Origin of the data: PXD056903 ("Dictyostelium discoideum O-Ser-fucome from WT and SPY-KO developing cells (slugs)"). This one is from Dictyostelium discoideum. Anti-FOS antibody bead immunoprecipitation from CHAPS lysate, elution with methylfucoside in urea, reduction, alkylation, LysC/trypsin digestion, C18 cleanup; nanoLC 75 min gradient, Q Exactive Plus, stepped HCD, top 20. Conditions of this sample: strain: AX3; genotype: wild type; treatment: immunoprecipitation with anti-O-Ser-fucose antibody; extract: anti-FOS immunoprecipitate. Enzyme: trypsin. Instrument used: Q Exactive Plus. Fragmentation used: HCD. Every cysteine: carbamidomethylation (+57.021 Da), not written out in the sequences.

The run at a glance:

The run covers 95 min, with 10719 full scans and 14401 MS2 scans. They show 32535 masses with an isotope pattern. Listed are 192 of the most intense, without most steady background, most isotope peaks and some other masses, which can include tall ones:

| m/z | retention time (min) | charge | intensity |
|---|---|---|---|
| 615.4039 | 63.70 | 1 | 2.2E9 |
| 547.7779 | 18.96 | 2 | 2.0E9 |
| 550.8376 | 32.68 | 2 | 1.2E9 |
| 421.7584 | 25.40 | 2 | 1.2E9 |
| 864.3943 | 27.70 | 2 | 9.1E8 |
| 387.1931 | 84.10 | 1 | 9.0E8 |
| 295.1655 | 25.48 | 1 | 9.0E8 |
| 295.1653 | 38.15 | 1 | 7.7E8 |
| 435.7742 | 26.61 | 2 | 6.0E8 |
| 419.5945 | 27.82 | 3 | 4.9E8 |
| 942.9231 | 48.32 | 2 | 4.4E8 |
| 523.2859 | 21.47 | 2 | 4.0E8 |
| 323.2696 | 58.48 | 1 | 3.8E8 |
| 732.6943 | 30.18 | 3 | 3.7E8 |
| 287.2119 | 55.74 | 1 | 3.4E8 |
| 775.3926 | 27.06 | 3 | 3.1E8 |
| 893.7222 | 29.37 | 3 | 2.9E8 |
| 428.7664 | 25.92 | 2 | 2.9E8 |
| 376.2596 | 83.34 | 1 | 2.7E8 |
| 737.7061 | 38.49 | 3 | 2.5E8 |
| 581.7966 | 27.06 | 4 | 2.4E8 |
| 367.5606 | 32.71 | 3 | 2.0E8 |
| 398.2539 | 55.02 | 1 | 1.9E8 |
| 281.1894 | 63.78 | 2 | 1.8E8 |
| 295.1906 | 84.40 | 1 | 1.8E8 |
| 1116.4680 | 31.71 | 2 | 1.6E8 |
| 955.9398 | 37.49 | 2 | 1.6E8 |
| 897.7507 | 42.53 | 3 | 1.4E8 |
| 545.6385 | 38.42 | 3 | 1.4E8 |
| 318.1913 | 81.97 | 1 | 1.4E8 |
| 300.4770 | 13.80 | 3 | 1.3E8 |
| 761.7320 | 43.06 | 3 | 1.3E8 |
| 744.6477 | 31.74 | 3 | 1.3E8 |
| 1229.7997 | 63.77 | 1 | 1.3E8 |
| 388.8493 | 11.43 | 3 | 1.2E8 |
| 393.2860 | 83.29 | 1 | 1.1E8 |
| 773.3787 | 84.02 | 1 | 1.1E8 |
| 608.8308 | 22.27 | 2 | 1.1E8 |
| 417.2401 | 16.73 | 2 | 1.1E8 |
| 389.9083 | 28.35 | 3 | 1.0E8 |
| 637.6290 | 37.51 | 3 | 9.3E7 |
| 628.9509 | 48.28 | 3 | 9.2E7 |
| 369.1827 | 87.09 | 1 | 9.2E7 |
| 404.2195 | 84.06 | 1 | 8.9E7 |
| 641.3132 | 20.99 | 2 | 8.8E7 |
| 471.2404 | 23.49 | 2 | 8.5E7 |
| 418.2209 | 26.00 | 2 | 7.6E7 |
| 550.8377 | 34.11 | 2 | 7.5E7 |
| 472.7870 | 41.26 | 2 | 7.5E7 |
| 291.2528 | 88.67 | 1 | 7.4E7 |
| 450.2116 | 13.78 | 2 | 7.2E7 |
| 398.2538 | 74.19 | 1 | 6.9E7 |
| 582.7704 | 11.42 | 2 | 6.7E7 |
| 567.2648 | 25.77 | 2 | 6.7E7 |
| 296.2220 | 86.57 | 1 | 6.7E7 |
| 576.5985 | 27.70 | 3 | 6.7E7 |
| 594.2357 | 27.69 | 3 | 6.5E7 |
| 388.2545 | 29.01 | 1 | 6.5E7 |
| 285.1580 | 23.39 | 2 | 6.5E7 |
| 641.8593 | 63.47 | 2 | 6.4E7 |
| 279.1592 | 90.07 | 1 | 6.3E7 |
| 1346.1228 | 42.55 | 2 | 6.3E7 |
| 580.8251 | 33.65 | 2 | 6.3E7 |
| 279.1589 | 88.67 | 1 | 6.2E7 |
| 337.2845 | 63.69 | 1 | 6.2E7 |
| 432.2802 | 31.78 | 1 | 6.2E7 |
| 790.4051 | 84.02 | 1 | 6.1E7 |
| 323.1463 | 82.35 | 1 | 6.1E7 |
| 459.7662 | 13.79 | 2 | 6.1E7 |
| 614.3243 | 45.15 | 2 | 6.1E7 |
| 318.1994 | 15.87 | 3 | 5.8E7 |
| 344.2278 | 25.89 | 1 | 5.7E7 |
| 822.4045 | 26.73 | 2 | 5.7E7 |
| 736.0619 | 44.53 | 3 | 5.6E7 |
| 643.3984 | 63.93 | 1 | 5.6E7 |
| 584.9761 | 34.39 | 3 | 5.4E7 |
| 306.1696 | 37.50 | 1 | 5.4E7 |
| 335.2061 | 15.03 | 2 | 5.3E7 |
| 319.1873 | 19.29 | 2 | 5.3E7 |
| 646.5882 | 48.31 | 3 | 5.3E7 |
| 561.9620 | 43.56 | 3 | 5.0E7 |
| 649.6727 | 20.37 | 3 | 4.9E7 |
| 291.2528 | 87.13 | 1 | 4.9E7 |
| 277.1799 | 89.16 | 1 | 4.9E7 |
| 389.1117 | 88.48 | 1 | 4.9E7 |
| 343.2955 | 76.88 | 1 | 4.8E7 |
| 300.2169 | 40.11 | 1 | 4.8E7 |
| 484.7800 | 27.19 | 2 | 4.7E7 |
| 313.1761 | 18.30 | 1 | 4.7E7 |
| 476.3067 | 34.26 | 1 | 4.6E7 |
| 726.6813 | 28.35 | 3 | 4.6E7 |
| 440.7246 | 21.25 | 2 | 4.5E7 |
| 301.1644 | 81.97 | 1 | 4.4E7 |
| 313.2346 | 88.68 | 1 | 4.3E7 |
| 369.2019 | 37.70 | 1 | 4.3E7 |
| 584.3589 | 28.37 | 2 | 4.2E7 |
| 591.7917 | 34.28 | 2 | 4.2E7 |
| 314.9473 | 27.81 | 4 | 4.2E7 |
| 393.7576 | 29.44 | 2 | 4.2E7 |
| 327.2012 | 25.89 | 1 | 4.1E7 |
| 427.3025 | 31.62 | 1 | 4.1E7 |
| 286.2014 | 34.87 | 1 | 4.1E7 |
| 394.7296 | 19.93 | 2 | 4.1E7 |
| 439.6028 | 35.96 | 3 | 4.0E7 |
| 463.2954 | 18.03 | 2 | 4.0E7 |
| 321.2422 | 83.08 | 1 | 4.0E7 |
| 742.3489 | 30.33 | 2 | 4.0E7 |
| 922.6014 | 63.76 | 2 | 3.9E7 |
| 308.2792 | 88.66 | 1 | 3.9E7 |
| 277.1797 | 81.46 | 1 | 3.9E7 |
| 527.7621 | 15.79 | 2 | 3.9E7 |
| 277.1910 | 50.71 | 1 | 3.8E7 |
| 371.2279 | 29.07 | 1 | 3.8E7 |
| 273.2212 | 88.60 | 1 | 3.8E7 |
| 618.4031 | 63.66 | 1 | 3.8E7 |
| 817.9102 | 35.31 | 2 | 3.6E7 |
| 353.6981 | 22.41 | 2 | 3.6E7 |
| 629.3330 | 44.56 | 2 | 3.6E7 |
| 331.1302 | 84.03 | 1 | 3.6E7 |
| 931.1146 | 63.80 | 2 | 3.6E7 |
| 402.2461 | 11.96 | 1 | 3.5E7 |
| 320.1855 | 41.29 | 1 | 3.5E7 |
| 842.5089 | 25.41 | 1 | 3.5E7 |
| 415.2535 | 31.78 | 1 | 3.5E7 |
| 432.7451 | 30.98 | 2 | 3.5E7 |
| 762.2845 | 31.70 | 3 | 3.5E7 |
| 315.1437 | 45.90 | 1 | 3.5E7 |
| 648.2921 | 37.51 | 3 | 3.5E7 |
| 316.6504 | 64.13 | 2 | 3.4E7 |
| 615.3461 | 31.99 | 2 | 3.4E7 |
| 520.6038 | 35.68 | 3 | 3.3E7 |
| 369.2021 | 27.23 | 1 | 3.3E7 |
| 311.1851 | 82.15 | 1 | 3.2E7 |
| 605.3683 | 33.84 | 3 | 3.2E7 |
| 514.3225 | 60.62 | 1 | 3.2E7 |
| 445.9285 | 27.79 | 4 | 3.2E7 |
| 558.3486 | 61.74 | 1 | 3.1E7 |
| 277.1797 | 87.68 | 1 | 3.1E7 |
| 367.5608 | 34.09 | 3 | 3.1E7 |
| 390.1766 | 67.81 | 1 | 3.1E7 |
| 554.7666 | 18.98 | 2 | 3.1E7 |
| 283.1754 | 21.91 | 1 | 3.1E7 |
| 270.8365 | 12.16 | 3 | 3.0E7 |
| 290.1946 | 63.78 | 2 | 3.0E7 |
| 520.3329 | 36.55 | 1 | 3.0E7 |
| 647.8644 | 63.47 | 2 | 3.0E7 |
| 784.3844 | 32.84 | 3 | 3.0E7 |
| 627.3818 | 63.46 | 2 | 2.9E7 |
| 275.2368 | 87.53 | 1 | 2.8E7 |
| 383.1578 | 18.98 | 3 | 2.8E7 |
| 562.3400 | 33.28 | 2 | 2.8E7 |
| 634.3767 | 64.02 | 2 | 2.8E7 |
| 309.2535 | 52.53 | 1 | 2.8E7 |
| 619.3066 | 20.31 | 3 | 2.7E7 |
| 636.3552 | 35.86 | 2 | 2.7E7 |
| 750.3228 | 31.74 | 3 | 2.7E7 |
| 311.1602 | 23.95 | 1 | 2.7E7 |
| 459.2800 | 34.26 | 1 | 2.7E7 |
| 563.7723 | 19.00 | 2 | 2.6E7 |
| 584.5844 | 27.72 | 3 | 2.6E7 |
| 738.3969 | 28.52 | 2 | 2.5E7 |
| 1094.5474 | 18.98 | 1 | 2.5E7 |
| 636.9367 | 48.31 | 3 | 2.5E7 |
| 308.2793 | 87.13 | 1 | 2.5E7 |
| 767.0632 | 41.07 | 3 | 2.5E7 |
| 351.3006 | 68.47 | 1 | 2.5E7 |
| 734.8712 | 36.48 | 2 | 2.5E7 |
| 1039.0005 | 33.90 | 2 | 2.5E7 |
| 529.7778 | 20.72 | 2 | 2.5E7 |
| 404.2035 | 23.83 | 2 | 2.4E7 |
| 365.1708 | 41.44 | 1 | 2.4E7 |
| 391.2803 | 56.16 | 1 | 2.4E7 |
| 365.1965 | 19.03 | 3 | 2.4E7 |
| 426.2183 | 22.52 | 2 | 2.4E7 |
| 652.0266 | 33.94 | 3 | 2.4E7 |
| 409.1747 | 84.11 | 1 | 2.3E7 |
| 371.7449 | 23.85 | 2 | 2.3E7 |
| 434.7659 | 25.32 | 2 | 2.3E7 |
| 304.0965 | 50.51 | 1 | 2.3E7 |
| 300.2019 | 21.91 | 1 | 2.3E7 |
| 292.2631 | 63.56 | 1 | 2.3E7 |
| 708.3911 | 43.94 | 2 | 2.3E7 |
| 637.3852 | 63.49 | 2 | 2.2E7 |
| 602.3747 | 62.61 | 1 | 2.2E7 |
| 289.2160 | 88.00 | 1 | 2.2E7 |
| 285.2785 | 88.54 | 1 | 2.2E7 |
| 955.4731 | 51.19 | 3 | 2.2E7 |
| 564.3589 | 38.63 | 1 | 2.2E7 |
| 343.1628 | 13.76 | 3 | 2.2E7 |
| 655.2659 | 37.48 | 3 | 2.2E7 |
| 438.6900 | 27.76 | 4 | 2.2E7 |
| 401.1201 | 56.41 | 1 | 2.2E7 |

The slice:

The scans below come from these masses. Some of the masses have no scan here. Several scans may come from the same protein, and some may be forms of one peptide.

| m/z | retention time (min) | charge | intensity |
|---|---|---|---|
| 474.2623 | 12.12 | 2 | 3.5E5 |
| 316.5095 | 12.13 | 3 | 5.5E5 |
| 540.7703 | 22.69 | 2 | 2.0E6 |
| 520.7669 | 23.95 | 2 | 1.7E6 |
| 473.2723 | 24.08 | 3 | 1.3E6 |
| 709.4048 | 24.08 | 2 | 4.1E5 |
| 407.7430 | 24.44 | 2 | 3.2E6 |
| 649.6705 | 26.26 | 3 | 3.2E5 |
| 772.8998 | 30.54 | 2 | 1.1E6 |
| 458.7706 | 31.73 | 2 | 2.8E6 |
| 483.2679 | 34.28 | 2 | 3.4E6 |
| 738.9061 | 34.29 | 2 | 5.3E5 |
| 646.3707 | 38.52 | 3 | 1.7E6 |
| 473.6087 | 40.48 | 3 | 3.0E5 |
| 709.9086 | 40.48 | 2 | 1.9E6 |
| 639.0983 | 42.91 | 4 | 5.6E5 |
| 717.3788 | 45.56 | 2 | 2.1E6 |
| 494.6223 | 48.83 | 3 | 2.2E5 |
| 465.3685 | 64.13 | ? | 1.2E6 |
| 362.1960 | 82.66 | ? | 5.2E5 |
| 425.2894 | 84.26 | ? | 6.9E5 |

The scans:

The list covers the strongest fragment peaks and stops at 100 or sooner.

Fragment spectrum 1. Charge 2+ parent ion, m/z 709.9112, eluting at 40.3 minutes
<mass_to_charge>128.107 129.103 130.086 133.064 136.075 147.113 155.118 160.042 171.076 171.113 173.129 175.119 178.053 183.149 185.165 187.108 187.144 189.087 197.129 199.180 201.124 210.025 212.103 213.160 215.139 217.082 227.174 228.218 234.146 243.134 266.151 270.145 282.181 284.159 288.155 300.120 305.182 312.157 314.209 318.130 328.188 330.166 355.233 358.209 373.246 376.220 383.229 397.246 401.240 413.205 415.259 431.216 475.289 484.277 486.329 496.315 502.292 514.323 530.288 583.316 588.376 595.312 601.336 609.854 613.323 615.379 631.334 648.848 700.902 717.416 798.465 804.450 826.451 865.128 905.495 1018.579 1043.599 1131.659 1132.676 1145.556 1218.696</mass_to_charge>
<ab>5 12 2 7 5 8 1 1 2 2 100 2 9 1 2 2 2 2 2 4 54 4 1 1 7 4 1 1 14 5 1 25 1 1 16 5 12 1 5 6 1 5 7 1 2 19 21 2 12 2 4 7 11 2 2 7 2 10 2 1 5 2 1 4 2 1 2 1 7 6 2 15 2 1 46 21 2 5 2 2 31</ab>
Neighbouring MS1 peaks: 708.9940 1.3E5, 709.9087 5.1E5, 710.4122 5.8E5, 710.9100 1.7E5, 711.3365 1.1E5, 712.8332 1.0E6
Candidates: {"TVSLITSEIVAASK": "99%"}
Fragment assignments:
| m/z | ion |
|---|---|
| 129.10 | y1-H2O |
| 130.09 | y1-NH3 |
| 147.11 | y1 |
| 171.08 | int TS-H2O |
| 171.11 | int VA |
| 173.13 | a2 |
| 185.17 | int IV-CO |
| 187.11 | int VS |
| 187.14 | int IT-CO |
| 189.09 | int TS |
| 197.13 | int IT-H2O |
| 199.18 | int LI-CO |
| 201.12 | b2 |
| 213.16 | int IV |
| 215.14 | int IT |
| 217.08 | int SE |
| 227.17 | int LI |
| 234.15 | y2 |
| 243.13 | int EI |
| 270.15 | b3-H2O |
| 288.16 | b3 |
| 300.12 | int TSE-H2O |
| 305.18 | y3 |
| 312.16 | int SEI-H2O |
| 314.21 | int SLI |
| 318.13 | int TSE |
| 330.17 | int SEI |
| 355.23 | int IVAA |
| 358.21 | y4-H2O |
| 373.25 | a4 |
| 376.22 | y4 |
| 383.23 | b4-H2O |
| 401.24 | b4 |
| 415.26 | int SLIT |
| 431.22 | int ITSE |
| 475.29 | y5 |
| 486.33 | a5 |
| 496.32 | b5-H2O |
| 514.32 | b5 |
| 588.38 | y6 |
| 601.34 | y12-NH3^2 |
| 609.85 | y12^2 |
| 700.90 | precursor-H2O^2 |
| 717.42 | y7 |
| 804.45 | y8 |
| 905.50 | y9 |
| 1018.58 | y10 |
| 1043.60 | b10 |
| 1131.66 | y11 |
| 1218.70 | y12 |

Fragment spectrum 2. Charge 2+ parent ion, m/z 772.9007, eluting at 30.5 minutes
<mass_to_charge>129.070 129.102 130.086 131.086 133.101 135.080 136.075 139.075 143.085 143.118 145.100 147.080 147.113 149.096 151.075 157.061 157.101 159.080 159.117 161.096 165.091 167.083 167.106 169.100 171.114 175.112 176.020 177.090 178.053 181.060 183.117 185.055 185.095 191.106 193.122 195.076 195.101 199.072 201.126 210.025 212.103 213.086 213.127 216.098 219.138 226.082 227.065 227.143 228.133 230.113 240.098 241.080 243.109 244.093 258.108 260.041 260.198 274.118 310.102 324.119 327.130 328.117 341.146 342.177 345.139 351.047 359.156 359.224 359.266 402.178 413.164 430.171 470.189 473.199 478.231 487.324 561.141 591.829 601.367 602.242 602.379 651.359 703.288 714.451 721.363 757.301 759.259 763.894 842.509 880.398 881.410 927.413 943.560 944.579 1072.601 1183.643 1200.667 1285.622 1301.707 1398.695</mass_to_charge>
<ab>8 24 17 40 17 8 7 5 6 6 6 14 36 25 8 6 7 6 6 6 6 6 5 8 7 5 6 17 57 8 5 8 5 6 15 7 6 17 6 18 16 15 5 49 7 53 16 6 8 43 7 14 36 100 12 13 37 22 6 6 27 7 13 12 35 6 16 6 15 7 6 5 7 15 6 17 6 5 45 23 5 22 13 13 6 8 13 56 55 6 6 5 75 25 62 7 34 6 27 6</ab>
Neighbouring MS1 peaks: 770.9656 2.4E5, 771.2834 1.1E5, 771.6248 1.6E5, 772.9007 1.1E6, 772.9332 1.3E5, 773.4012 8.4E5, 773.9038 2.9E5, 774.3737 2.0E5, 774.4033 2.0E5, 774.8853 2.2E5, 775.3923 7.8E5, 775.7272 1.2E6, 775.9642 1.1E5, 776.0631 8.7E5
Candidates: {"NETQETAGLNQVLK": "99%"}
Fragment assignments:
| m/z | ion |
|---|---|
| 129.10 | y1-H2O |
| 130.09 | y1-NH3 |
| 143.12 | int GL-CO |
| 147.11 | y1 |
| 171.11 | int GL |
| 212.10 | int TQ-H2O |
| 216.10 | a2 |
| 226.08 | b2-H2O |
| 227.07 | b2-NH3 |
| 228.13 | int LN |
| 230.11 | int TQ |
| 240.10 | int QE-H2O |
| 243.11 | int NQ |
| 244.09 | b2 |
| 258.11 | int QE |
| 260.20 | y2 |
| 327.13 | b3-H2O |
| 328.12 | b3-NH3 |
| 341.15 | int ETQ-H2O |
| 342.18 | int NQV |
| 345.14 | b3 |
| 359.16 | int ETQ |
| 359.27 | y3 |
| 473.20 | b4 |
| 487.32 | y4 |
| 591.83 | y11-H2O^2 |
| 601.37 | y5 |
| 602.24 | b5 |
| 651.36 | y12^2 |
| 703.29 | b6 |
| 714.45 | y6 |
| 757.30 | b7-NH3 |
| 763.89 | precursor-H2O^2 |
| 842.51 | y8 |
| 927.41 | b9-NH3 |
| 943.56 | y9 |
| 1072.60 | y10 |
| 1183.64 | y11-NH3 |
| 1200.67 | y11 |
| 1301.71 | y12 |
| 1398.70 | b13 |

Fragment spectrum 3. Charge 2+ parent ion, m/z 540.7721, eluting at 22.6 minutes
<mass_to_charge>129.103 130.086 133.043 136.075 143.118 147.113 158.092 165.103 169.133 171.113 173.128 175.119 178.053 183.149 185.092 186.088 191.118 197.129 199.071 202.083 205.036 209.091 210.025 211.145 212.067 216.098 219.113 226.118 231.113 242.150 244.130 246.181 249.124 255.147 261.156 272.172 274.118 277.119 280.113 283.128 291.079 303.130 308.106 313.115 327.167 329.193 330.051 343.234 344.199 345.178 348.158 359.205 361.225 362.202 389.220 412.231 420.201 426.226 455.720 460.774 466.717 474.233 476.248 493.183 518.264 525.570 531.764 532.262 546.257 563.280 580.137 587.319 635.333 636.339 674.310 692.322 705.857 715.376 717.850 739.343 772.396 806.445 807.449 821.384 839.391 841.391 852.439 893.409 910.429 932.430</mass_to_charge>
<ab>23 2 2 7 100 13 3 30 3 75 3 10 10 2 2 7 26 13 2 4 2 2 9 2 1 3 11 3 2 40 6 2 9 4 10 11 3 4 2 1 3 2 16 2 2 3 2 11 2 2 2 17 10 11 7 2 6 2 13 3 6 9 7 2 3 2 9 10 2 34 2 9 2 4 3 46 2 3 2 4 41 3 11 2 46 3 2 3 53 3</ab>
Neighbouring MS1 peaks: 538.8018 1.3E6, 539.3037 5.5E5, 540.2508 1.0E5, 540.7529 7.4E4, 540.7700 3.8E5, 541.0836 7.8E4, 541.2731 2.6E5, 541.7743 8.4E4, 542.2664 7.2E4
Candidates: {"GLAFESNTNK": "99%"}
Fragment assignments:
| m/z | ion |
|---|---|
| 129.10 | y1-H2O |
| 130.09 | y1-NH3 |
| 143.12 | a2 |
| 147.11 | y1 |
| 171.11 | b2 |
| 191.12 | int AF-CO |
| 202.08 | int SN |
| 216.10 | int NT |
| 219.11 | int AF |
| 242.15 | b3 |
| 244.13 | y2-NH3 |
| 249.12 | int FE-CO |
| 261.16 | y2 |
| 277.12 | int FE |
| 303.13 | int SNT |
| 345.18 | y3-NH3 |
| 348.16 | int AFE |
| 361.23 | a4 |
| 362.20 | y3 |
| 389.22 | b4 |
| 420.20 | y7^2 |
| 455.72 | y8^2 |
| 476.25 | y4 |
| 518.26 | b5 |
| 531.76 | precursor-H2O^2 |
| 532.26 | precursor-NH3^2 |
| 546.26 | y5-NH3 |
| 563.28 | y5 |
| 674.31 | y6-H2O |
| 692.32 | y6 |
| 821.38 | y7-H2O |
| 839.39 | y7 |
| 893.41 | y8-NH3 |
| 910.43 | y8 |

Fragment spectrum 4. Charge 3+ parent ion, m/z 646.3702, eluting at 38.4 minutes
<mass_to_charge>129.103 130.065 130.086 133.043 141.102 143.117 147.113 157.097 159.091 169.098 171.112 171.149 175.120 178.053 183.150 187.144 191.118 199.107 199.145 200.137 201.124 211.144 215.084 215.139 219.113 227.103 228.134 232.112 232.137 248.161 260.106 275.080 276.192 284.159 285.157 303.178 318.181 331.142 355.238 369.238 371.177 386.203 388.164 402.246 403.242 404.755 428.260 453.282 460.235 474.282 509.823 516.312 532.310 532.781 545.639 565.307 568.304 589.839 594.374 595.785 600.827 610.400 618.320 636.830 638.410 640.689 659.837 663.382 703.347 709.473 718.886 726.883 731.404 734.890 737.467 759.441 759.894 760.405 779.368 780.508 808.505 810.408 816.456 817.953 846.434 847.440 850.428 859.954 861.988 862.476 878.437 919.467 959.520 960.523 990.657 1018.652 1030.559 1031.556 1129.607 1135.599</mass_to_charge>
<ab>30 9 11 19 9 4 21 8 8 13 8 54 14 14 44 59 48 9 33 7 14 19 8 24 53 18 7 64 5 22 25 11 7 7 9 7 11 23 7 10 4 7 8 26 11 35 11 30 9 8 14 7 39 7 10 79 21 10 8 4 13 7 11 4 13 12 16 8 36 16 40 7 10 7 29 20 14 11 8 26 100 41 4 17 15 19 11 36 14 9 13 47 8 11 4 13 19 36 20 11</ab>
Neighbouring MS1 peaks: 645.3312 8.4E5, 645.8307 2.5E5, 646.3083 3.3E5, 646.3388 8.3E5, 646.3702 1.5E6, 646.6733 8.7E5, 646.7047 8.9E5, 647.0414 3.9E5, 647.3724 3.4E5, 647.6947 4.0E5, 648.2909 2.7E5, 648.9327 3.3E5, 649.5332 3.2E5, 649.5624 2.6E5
Candidates: {"TLGRPLVAPICNLGNITK": "99%"}
Fragment assignments:
| m/z | ion |
|---|---|
| 129.10 | y1-H2O |
| 130.09 | y1-NH3 |
| 133.04 | immonium C(cam) |
| 147.11 | y1 |
| 187.14 | a2 |
| 215.14 | b2 |
| 248.16 | y2 |
| 285.16 | int NLG |
| 369.24 | b7^2 |
| 371.18 | int PIC |
| 386.20 | int GNIT |
| 388.16 | int ICN |
| 404.76 | b8^2 |
| 428.26 | b4 |
| 453.28 | b9^2 |
| 460.24 | y8^2 |
| 509.82 | b10^2 |
| 532.31 | y5 |
| 565.31 | y10^2 |
| 589.84 | b11^2 |
| 600.83 | y11^2 |
| 709.47 | a7 |
| 737.47 | b7 |
| 759.44 | y7 |
| 780.51 | a8 |
| 808.51 | b8 |
| 861.99 | y16^2 |
| 919.47 | y8 |
| 1129.61 | y10 |
Further peaks fit a co-eluting peptide: CVALDITDGLGR, 2+, precursor 645.33. Ions: y1 175.12, b2 260.11, b3 331.14, y4 402.25, y6 618.32, y7 731.40, y8 846.43, y9 959.52, y10 1030.56

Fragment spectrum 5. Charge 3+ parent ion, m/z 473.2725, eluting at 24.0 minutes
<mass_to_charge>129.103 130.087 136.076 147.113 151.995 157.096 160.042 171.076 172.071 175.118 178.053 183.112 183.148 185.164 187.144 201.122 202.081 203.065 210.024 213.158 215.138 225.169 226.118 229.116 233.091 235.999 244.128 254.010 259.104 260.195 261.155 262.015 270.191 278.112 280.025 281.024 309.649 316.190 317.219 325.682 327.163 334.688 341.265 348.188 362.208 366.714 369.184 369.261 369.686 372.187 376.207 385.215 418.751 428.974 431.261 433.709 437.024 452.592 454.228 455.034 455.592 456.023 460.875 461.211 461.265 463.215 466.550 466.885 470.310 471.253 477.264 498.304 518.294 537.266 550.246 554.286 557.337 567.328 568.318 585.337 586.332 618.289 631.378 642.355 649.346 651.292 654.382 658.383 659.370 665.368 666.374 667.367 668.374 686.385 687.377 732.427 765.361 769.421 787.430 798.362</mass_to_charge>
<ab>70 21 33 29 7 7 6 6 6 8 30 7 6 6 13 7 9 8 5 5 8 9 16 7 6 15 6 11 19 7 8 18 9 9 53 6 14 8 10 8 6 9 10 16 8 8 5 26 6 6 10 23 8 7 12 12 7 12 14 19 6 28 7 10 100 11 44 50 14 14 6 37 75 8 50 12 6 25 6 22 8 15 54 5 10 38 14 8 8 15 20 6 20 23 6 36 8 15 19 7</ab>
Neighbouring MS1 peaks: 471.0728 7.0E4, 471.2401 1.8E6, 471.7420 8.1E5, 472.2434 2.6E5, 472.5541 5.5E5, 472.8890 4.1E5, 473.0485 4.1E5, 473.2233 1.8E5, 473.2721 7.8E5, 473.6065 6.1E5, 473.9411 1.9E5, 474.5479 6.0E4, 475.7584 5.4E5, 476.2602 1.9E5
Candidates: {"RIVESTTLSNGLK": "99%"}
Fragment assignments:
| m/z | ion |
|---|---|
| 129.10 | y1-H2O |
| 130.09 | y1-NH3 |
| 147.11 | y1 |
| 259.10 | int SNG |
| 260.20 | y2 |
| 270.19 | b2 |
| 316.19 | y6^2 |
| 317.22 | y3 |
| 334.69 | b6-H2O^2 |
| 341.27 | a3 |
| 366.71 | y7^2 |
| 369.26 | b3 |
| 372.19 | int LSNG |
| 385.22 | b7-H2O^2 |
| 431.26 | y4 |
| 470.31 | a4 |
| 498.30 | b4 |
| 518.29 | y5 |
| 557.34 | a5 |
| 567.33 | b5-H2O |
| 585.34 | b5 |
| 631.38 | y6 |
| 668.37 | b6-H2O |
| 686.39 | b6 |
| 732.43 | y7 |
| 769.42 | b7-H2O |
| 787.43 | b7 |

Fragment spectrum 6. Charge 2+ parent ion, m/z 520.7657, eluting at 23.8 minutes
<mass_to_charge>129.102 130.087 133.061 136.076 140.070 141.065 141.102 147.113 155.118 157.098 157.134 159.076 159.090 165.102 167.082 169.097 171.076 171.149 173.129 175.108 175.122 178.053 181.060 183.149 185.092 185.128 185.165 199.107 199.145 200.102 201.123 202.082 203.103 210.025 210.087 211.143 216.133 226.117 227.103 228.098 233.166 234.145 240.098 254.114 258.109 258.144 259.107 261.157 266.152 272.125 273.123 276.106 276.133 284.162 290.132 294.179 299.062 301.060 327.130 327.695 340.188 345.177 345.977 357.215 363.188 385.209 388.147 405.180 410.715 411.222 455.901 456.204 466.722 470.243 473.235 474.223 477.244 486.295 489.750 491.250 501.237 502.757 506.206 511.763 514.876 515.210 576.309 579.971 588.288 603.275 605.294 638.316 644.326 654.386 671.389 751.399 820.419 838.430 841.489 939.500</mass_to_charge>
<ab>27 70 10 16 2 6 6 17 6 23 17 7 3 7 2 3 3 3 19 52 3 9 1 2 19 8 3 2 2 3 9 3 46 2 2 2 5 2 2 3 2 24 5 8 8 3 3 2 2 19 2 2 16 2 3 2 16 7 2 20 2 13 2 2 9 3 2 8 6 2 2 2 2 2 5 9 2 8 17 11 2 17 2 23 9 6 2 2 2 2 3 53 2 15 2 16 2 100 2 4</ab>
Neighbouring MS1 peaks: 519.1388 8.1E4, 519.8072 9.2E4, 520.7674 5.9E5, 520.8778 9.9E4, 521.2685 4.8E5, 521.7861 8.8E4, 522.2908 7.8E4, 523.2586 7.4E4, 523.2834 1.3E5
Candidates: {"TTSIFQESK": "99%"}
Fragment assignments:
| m/z | ion |
|---|---|
| 129.10 | y1-H2O |
| 130.09 | y1-NH3 |
| 147.11 | y1 |
| 173.13 | int SI-CO |
| 175.11 | a2 |
| 185.09 | b2-H2O |
| 201.12 | int SI |
| 203.10 | b2 |
| 216.13 | y2-H2O |
| 234.15 | y2 |
| 240.10 | int QE-H2O |
| 258.11 | int QE |
| 272.13 | b3-H2O |
| 276.13 | int FQ |
| 290.13 | b3 |
| 345.18 | y3-H2O |
| 363.19 | y3 |
| 385.21 | b4-H2O |
| 405.18 | int FQE |
| 410.72 | y7-H2O^2 |
| 470.24 | y8^2 |
| 473.24 | y4-H2O |
| 474.22 | y4-NH3 |
| 491.25 | y4 |
| 511.76 | precursor-H2O^2 |
| 638.32 | y5 |
| 751.40 | y6 |
| 820.42 | y7-H2O |
| 838.43 | y7 |

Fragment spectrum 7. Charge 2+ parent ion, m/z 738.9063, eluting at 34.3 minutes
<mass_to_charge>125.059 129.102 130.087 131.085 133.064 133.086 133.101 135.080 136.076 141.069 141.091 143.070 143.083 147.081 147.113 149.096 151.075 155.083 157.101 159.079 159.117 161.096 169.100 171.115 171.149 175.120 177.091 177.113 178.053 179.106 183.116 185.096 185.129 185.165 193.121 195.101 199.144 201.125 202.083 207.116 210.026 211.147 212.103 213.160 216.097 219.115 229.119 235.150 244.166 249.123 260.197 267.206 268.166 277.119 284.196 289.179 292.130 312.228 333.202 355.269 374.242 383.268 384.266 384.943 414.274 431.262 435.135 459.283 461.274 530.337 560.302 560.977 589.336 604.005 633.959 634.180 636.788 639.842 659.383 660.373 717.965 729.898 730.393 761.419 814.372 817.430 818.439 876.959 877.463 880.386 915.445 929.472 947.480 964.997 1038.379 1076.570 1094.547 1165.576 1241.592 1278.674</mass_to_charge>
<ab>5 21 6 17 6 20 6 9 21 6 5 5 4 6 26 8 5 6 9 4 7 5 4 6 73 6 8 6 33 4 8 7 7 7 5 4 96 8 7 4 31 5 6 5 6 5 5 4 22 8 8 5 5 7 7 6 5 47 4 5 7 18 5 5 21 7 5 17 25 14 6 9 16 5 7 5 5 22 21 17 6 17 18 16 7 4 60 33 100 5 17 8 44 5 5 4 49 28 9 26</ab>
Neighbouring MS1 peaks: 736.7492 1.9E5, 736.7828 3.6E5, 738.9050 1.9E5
Candidates: {"VVLAFEGTAQSNIK": "99%"}
Fragment assignments:
| m/z | ion |
|---|---|
| 129.10 | y1-H2O |
| 130.09 | y1-NH3 |
| 147.11 | y1 |
| 171.15 | a2 |
| 185.13 | int LA |
| 185.17 | int VL-CO |
| 199.14 | b2 |
| 202.08 | int SN |
| 213.16 | int VL |
| 216.10 | int QS |
| 219.12 | int AF |
| 249.12 | int FE-CO |
| 260.20 | y2 |
| 277.12 | int FE |
| 284.20 | int VLA |
| 312.23 | b3 |
| 355.27 | a4 |
| 374.24 | y3 |
| 383.27 | b4 |
| 461.27 | y4 |
| 530.34 | b5 |
| 589.34 | y5 |
| 639.84 | y12^2 |
| 659.38 | b6 |
| 660.37 | y6 |
| 729.90 | precursor-H2O^2 |
| 730.39 | precursor-NH3^2 |
| 761.42 | y7 |
| 818.44 | y8 |
| 929.47 | y9-H2O |
| 947.48 | y9 |
| 1094.55 | y10 |
| 1165.58 | y11 |
| 1278.67 | y12 |

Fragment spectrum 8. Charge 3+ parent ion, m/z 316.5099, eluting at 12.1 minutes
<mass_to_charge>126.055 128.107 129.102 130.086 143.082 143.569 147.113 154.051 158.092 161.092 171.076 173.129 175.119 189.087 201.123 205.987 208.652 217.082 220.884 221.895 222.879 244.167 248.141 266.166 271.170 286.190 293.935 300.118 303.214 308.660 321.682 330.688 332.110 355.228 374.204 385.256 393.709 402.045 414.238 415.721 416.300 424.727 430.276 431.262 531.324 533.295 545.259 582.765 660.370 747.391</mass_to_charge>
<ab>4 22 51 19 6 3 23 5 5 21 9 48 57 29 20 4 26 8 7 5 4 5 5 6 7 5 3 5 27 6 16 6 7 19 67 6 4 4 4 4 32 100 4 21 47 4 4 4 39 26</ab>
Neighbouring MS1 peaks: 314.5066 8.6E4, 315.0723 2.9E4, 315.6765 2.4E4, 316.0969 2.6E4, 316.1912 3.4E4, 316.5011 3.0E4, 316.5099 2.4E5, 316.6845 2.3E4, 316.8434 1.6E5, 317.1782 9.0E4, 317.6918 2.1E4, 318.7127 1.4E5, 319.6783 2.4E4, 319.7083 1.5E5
Candidates: {"VTSEDIKR": "99%"}
Fragment assignments:
| m/z | ion |
|---|---|
| 158.09 | y1-NH3 |
| 161.09 | int TS-CO |
| 171.08 | int TS-H2O |
| 173.13 | a2 |
| 175.12 | y1 |
| 189.09 | int TS |
| 201.12 | b2 |
| 208.65 | y3^2 |
| 217.08 | int SE |
| 266.17 | y4^2 |
| 286.19 | y2-NH3 |
| 303.21 | y2 |
| 321.68 | y5-H2O^2 |
| 330.69 | y5^2 |
| 332.11 | int SED |
| 374.20 | y6^2 |
| 415.72 | y7-H2O^2 |
| 416.30 | y3 |
| 424.73 | y7^2 |
| 531.32 | y4 |
| 660.37 | y5 |
| 747.39 | y6 |

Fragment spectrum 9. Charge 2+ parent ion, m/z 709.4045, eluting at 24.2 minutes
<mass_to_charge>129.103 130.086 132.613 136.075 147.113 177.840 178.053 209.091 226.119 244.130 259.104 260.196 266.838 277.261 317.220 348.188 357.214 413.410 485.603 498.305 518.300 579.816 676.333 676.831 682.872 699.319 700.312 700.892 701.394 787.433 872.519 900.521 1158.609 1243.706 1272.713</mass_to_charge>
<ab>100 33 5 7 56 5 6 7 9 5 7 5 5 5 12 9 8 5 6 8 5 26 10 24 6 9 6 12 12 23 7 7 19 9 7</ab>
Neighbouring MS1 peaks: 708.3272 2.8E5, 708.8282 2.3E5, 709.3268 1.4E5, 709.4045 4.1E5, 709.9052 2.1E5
The same neutral mass as scan 5, at another charge and at about the same time. The peaks in common include that scan's b4, b7, y1, y2, y3 and y5.
Candidates: {"RIVESTTLSNGLK": "99%"}
Fragment assignments:
| m/z | ion |
|---|---|
| 129.10 | y1-H2O |
| 130.09 | y1-NH3 |
| 147.11 | y1 |
| 259.10 | int SNG |
| 260.20 | y2 |
| 317.22 | y3 |
| 498.31 | b4 |
| 518.30 | y5 |
| 579.82 | b11^2 |
| 700.89 | precursor-NH3^2 |
| 701.39 | precursor-NH3^2 13C |
| 787.43 | b7 |
| 872.52 | a8 |
| 900.52 | b8 |
| 1158.61 | b11 |
| 1243.71 | y12-H2O |

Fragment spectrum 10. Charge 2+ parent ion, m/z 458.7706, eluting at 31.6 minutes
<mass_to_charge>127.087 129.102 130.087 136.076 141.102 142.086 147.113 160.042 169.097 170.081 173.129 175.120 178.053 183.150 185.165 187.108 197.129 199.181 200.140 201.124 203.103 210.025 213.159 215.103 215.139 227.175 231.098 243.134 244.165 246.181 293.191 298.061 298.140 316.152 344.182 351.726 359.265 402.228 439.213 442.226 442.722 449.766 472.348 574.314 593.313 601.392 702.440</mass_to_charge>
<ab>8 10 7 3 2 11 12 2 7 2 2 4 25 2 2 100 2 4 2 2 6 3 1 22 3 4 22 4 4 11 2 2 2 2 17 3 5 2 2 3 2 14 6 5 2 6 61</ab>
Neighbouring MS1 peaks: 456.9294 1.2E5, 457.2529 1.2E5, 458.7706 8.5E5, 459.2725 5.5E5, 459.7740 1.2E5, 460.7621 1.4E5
Candidates: {"DVTEIIVK": "99%"}
Fragment assignments:
| m/z | ion |
|---|---|
| 129.10 | y1-H2O |
| 130.09 | y1-NH3 |
| 147.11 | y1 |
| 173.13 | int VT-CO |
| 185.17 | int IV-CO |
| 187.11 | a2 |
| 199.18 | int II-CO |
| 201.12 | int VT |
| 203.10 | int TE-CO |
| 213.16 | int IV |
| 215.10 | b2 |
| 215.14 | int EI-CO |
| 227.18 | int II |
| 231.10 | int TE |
| 243.13 | int EI |
| 246.18 | y2 |
| 298.14 | b3-H2O |
| 316.15 | b3 |
| 344.18 | int TEI |
| 351.73 | y6^2 |
| 359.27 | y3 |
| 449.77 | precursor-H2O^2 |
| 472.35 | y4 |
| 601.39 | y5 |
| 702.44 | y6 |

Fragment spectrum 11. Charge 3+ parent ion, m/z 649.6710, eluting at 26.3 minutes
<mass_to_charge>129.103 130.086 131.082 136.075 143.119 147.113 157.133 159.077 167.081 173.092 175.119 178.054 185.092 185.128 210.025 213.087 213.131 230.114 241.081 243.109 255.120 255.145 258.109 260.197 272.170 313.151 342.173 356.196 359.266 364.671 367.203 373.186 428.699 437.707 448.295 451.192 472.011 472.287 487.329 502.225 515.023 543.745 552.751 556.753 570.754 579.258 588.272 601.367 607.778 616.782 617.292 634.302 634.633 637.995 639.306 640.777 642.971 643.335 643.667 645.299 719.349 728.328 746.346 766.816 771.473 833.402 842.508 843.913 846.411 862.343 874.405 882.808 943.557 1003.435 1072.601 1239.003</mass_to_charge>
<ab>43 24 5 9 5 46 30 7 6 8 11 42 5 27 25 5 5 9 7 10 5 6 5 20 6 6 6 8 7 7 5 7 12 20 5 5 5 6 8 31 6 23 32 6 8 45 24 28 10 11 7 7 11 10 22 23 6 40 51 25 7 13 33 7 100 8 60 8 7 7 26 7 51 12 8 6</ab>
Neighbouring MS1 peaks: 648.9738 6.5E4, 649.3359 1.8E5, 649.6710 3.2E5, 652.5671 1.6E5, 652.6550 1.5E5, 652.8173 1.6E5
Candidates: {"TGSRNETQETAGLNQVLK at M+1": "99%"}
Fragment assignments:
| m/z | ion |
|---|---|
| 129.10 | y1-H2O |
| 130.09 | y1-NH3 |
| 131.08 | a2 |
| 147.11 | y1 |
| 159.08 | b2 |
| 173.09 | int TA |
| 230.11 | int TQ |
| 243.11 | int NQ |
| 258.11 | int QE |
| 260.20 | y2 |
| 356.20 | int LNQ |
| 359.27 | y3 |
| 364.67 | b7-H2O^2 |
| 428.70 | b8-H2O^2 |
| 437.71 | b8^2 |
| 472.29 | y9^2 |
| 487.33 | y4 |
| 502.23 | b9^2 |
| 543.75 | b10-H2O^2 |
| 552.75 | b10^2 |
| 579.26 | b11-H2O^2 |
| 588.27 | b11^2 |
| 601.37 | y5 |
| 607.78 | b12-H2O^2 |
| 616.78 | b12^2 |
| 643.34 | precursor-H2O^3 |
| 643.67 | precursor-NH3^3 |
| 645.30 | b6 |
| 728.33 | b7-H2O |
| 746.35 | b7 |
| 771.47 | y7 |
| 842.51 | y8 |
| 843.91 | b16^2 |
| 846.41 | a8 |
| 874.41 | b8 |
| 943.56 | y9 |
| 1003.44 | b9 |
| 1072.60 | y10 |

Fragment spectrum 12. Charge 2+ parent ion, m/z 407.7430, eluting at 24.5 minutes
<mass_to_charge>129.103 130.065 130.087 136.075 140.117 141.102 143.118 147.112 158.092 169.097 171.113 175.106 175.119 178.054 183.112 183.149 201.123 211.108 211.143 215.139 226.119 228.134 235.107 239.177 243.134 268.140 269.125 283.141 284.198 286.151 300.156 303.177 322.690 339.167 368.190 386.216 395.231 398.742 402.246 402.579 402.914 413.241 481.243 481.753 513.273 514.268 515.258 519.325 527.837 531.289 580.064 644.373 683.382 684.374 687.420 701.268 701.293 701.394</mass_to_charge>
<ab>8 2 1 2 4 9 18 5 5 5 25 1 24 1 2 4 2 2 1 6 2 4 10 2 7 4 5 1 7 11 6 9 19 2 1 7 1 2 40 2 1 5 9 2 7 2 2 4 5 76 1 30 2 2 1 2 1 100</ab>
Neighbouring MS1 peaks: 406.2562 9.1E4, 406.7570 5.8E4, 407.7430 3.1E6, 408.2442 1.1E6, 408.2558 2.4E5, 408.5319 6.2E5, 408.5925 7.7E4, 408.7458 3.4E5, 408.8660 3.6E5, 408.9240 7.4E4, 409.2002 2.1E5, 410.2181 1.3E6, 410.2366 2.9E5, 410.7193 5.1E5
Candidates: {"LGIEVQR": "99%"}
Fragment assignments:
| m/z | ion |
|---|---|
| 143.12 | a2 |
| 158.09 | y1-NH3 |
| 171.11 | b2 |
| 175.12 | y1 |
| 215.14 | int IE-CO |
| 228.13 | int VQ |
| 243.13 | int IE |
| 284.20 | b3 |
| 286.15 | y2-NH3 |
| 300.16 | int GIE |
| 303.18 | y2 |
| 322.69 | y5^2 |
| 395.23 | b4-H2O |
| 398.74 | precursor-H2O^2 |
| 402.25 | y3 |
| 413.24 | b4 |
| 513.27 | y4-H2O |
| 514.27 | y4-NH3 |
| 531.29 | y4 |
| 644.37 | y5 |
| 683.38 | y6-H2O |
| 684.37 | y6-NH3 |
| 701.39 | y6 |

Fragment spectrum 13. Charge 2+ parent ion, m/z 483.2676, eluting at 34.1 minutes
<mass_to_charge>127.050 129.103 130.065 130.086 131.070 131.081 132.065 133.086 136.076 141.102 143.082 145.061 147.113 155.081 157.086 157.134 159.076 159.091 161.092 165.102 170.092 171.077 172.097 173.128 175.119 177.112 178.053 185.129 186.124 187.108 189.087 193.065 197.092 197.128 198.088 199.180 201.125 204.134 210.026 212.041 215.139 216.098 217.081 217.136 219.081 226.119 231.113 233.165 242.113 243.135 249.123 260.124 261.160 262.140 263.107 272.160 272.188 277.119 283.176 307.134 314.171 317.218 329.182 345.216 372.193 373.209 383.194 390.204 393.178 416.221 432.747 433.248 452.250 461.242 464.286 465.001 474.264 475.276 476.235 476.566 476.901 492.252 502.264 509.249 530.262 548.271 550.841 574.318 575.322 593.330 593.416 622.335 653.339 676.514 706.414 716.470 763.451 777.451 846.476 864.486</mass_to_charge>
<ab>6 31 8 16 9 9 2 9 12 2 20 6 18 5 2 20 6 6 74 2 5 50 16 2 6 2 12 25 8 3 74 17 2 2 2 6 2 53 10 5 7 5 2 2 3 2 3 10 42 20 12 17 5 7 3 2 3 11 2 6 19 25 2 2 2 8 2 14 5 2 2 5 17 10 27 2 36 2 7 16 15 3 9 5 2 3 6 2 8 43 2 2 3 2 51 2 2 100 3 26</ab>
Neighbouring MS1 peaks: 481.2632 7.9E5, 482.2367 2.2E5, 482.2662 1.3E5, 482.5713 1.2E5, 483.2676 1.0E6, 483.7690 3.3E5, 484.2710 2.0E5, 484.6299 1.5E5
Candidates: {"TSALEFIGK": "99%"}
Fragment assignments:
| m/z | ion |
|---|---|
| 129.10 | y1-H2O |
| 130.09 | y1-NH3 |
| 131.08 | int SA-CO |
| 147.11 | y1 |
| 157.13 | int AL-CO |
| 159.08 | int SA |
| 161.09 | a2 |
| 171.08 | b2-H2O |
| 185.13 | int AL |
| 186.12 | y2-H2O |
| 187.11 | y2-NH3 |
| 189.09 | b2 |
| 204.13 | y2 |
| 215.14 | int LE-CO |
| 233.17 | int FI-CO |
| 242.11 | b3-H2O |
| 243.14 | int LE |
| 249.12 | int EF-CO |
| 260.12 | b3 |
| 261.16 | int FI |
| 272.16 | int SAL |
| 277.12 | int EF |
| 314.17 | int ALE |
| 317.22 | y3 |
| 345.22 | a4 |
| 372.19 | int LEF-H2O |
| 373.21 | b4 |
| 390.20 | int LEF |
| 432.75 | y8^2 |
| 461.24 | int ALEF |
| 464.29 | y4 |
| 474.26 | precursor-H2O^2 |
| 575.32 | y5-H2O |
| 593.33 | y5 |
| 706.41 | y6 |
| 777.45 | y7 |
| 846.48 | y8-H2O |
| 864.49 | y8 |

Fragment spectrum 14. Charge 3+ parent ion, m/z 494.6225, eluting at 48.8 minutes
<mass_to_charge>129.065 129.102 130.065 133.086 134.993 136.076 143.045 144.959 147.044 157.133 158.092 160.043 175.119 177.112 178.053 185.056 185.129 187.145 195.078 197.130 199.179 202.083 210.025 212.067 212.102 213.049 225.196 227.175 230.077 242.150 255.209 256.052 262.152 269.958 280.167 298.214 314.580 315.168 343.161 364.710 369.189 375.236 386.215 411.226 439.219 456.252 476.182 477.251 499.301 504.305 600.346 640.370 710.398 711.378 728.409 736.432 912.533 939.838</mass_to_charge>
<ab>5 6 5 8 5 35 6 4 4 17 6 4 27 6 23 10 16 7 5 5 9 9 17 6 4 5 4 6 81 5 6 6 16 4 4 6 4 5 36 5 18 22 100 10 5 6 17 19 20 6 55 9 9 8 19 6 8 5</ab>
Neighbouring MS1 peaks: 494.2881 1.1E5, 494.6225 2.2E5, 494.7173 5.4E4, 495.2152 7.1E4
Candidates: {"DNLLIALQTLPNR at M+1": "99%"}
Fragment assignments:
| m/z | ion |
|---|---|
| 157.13 | int IA-CO |
| 158.09 | y1-NH3 |
| 175.12 | y1 |
| 185.13 | int IA |
| 199.18 | int LL-CO |
| 202.08 | a2 |
| 212.07 | b2-H2O |
| 212.10 | int PN |
| 213.05 | b2-NH3 |
| 227.18 | int LL |
| 230.08 | b2 |
| 242.15 | int LQ |
| 298.21 | int LIA |
| 315.17 | a3 |
| 343.16 | b3 |
| 364.71 | y6^2 |
| 369.19 | y3-NH3 |
| 386.22 | y3 |
| 439.22 | b4-NH3 |
| 456.25 | b4 |
| 499.30 | y4 |
| 504.31 | y9-H2O^2 |
| 600.35 | y5 |
| 640.37 | b6 |
| 710.40 | y6-H2O |
| 711.38 | y6-NH3 |
| 728.41 | y6 |
| 736.43 | b7-NH3 |
| 912.53 | y8 |

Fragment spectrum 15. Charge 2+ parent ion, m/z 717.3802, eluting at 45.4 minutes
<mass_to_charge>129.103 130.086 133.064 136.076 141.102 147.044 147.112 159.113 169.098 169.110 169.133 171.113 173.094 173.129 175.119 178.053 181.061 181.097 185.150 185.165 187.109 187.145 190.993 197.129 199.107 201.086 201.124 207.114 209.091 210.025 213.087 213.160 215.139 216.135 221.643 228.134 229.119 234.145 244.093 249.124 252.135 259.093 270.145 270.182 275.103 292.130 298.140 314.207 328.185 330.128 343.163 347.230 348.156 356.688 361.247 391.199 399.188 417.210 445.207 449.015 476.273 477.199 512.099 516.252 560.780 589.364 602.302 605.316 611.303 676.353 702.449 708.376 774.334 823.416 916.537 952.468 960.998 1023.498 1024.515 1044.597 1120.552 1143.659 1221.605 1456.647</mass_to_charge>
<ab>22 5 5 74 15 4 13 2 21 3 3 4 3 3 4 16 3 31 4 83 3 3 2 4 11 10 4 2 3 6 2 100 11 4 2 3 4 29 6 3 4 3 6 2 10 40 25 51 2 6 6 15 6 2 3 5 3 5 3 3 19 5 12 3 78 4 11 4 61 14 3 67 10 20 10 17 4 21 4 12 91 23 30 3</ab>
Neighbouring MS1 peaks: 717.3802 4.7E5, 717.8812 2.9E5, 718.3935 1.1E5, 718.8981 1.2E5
Candidates: {"VLTPAEFAEEISK": "99%"}
Fragment assignments:
| m/z | ion |
|---|---|
| 129.10 | y1-H2O |
| 130.09 | y1-NH3 |
| 141.10 | int PA-CO |
| 147.11 | y1 |
| 169.10 | int PA |
| 171.11 | int TP-CO |
| 173.09 | int AE-CO |
| 173.13 | int IS-CO |
| 181.10 | int TP-H2O |
| 185.17 | a2 |
| 187.15 | int LT-CO |
| 197.13 | int LT-H2O |
| 199.11 | int TP |
| 201.09 | int AE |
| 201.12 | int IS |
| 213.16 | b2 |
| 215.14 | int LT |
| 216.14 | y2-H2O |
| 234.15 | y2 |
| 252.14 | int TPA-H2O |
| 259.09 | int EE |
| 270.15 | int TPA |
| 298.14 | int PAE |
| 314.21 | b3 |
| 330.13 | int AEE |
| 347.23 | y3 |
| 348.16 | int AEF |
| 399.19 | int TPAE |
| 445.21 | int PAEF |
| 476.27 | y4 |
| 477.20 | int EFAE |
| 560.78 | y10^2 |
| 602.30 | y11-H2O^2 |
| 605.32 | y5 |
| 611.30 | y11^2 |
| 676.35 | y6 |
| 708.38 | precursor-H2O^2 |
| 823.42 | y7 |
| 952.47 | y8 |
| 1023.50 | y9 |
| 1120.55 | y10 |
| 1221.61 | y11 |
Further peaks fit a co-eluting peptide: YQVQDVLLDTIK, 2+, precursor 717.90. Ions: b2 292.13, y3 361.25, b3 391.20, y8 916.54, y9 1044.60, y10 1143.66

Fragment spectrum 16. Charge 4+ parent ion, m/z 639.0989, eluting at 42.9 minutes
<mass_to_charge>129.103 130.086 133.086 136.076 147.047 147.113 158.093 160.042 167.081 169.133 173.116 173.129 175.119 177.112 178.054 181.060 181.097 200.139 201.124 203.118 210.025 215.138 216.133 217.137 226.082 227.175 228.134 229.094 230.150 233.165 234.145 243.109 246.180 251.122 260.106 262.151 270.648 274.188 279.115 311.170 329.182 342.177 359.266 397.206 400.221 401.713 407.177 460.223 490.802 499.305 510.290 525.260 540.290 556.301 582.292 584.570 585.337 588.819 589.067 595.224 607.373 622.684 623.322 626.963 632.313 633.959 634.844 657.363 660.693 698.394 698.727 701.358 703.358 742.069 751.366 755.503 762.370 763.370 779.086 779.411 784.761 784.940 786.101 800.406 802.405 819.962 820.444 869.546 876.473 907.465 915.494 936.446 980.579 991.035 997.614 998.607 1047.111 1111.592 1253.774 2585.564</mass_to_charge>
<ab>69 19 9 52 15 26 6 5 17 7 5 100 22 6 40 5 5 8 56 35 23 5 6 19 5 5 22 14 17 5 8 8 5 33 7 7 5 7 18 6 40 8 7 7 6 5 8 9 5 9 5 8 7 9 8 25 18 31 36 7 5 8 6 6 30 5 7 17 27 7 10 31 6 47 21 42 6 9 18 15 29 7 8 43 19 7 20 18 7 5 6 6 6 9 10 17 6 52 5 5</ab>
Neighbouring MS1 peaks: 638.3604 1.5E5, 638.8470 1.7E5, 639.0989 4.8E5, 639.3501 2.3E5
Candidates: {"SLQMLNNLANITKPTLPYHEVR at M+1": "75%", "SLQMLNNLAN(deam)ITKPTLPYHEVR": "20%"}
The 1 Da shift has two readings: isotope or deamidation.
Fragment assignments, taking the likeliest candidate:
| m/z | ion |
|---|---|
| 136.08 | immonium Y |
| 158.09 | y1-NH3 |
| 173.13 | a2 |
| 175.12 | y1 |
| 201.12 | b2 |
| 270.65 | y4^2 |
| 274.19 | y2 |
| 311.17 | b3-H2O |
| 329.18 | b3 |
| 342.18 | int LNN |
| 400.22 | int ANIT |
| 460.22 | b4 |
| 540.29 | y4 |
| 556.30 | y9^2 |
| 588.82 | y20^4 |
| 589.07 | y20^4 13C |
| 622.68 | y16^3 |
| 660.69 | y17^3 |
| 698.39 | y18^3 |
| 698.73 | y18^3 13C |
| 703.36 | y5 |
| 742.07 | y19^3 |
| 784.76 | y20^3 |
| 800.41 | y6 |
| 819.96 | y14^2 |
| 820.44 | b15^2 |
| 1111.59 | y9 |

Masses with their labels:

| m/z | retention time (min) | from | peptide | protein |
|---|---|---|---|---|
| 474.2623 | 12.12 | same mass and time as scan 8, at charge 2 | VTSEDIKR | mppA2 |
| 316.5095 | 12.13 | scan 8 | VTSEDIKR | mppA2 |
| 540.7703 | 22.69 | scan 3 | GLAFESNTNK | mppA2 |
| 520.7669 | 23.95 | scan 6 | TTSIFQESK | mppA2 |
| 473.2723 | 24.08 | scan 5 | RIVESTTLSNGLK | mppA2 |
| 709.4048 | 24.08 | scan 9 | RIVESTTLSNGLK | mppA2 |
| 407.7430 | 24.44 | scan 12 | LGIEVQR | mppA2 |
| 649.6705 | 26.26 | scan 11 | TGSRNETQETAGLNQVLK at M+1 | mppA2 |
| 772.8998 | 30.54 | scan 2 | NETQETAGLNQVLK | mppA2 |
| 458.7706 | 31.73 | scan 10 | DVTEIIVK | mppA2 |
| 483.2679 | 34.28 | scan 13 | TSALEFIGK | mppA2 |
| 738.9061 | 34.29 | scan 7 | VVLAFEGTAQSNIK | mppA2 |
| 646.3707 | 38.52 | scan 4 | TLGRPLVAPICNLGNITK | mppA2 |
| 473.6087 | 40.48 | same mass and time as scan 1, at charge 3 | TVSLITSEIVAASK | mppA2 |
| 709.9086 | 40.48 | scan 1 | TVSLITSEIVAASK | mppA2 |
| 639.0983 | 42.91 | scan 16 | SLQMLNNLANITKPTLPYHEVR at M+1 (uncertain) | mppA2 |
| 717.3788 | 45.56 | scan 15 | VLTPAEFAEEISK | mppA2 |
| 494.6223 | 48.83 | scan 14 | DNLLIALQTLPNR at M+1 | mppA2 |
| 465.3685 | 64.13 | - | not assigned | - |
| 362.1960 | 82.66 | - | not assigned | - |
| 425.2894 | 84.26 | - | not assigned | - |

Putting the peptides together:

- Scans 1, 2, 3, 4, 5, 6, 7, 8, 9, 10, 11, 12, 13, 14, 15 and 16: 15 peptides of Mitochondrial-processing peptidase subunit alpha-2 (mppA2, Q54F93). These scans cover residues 11-32, 53-87, 103-145, 171-188, 256-269, 338-351, 376-384 and 392-412 of its 445 residues.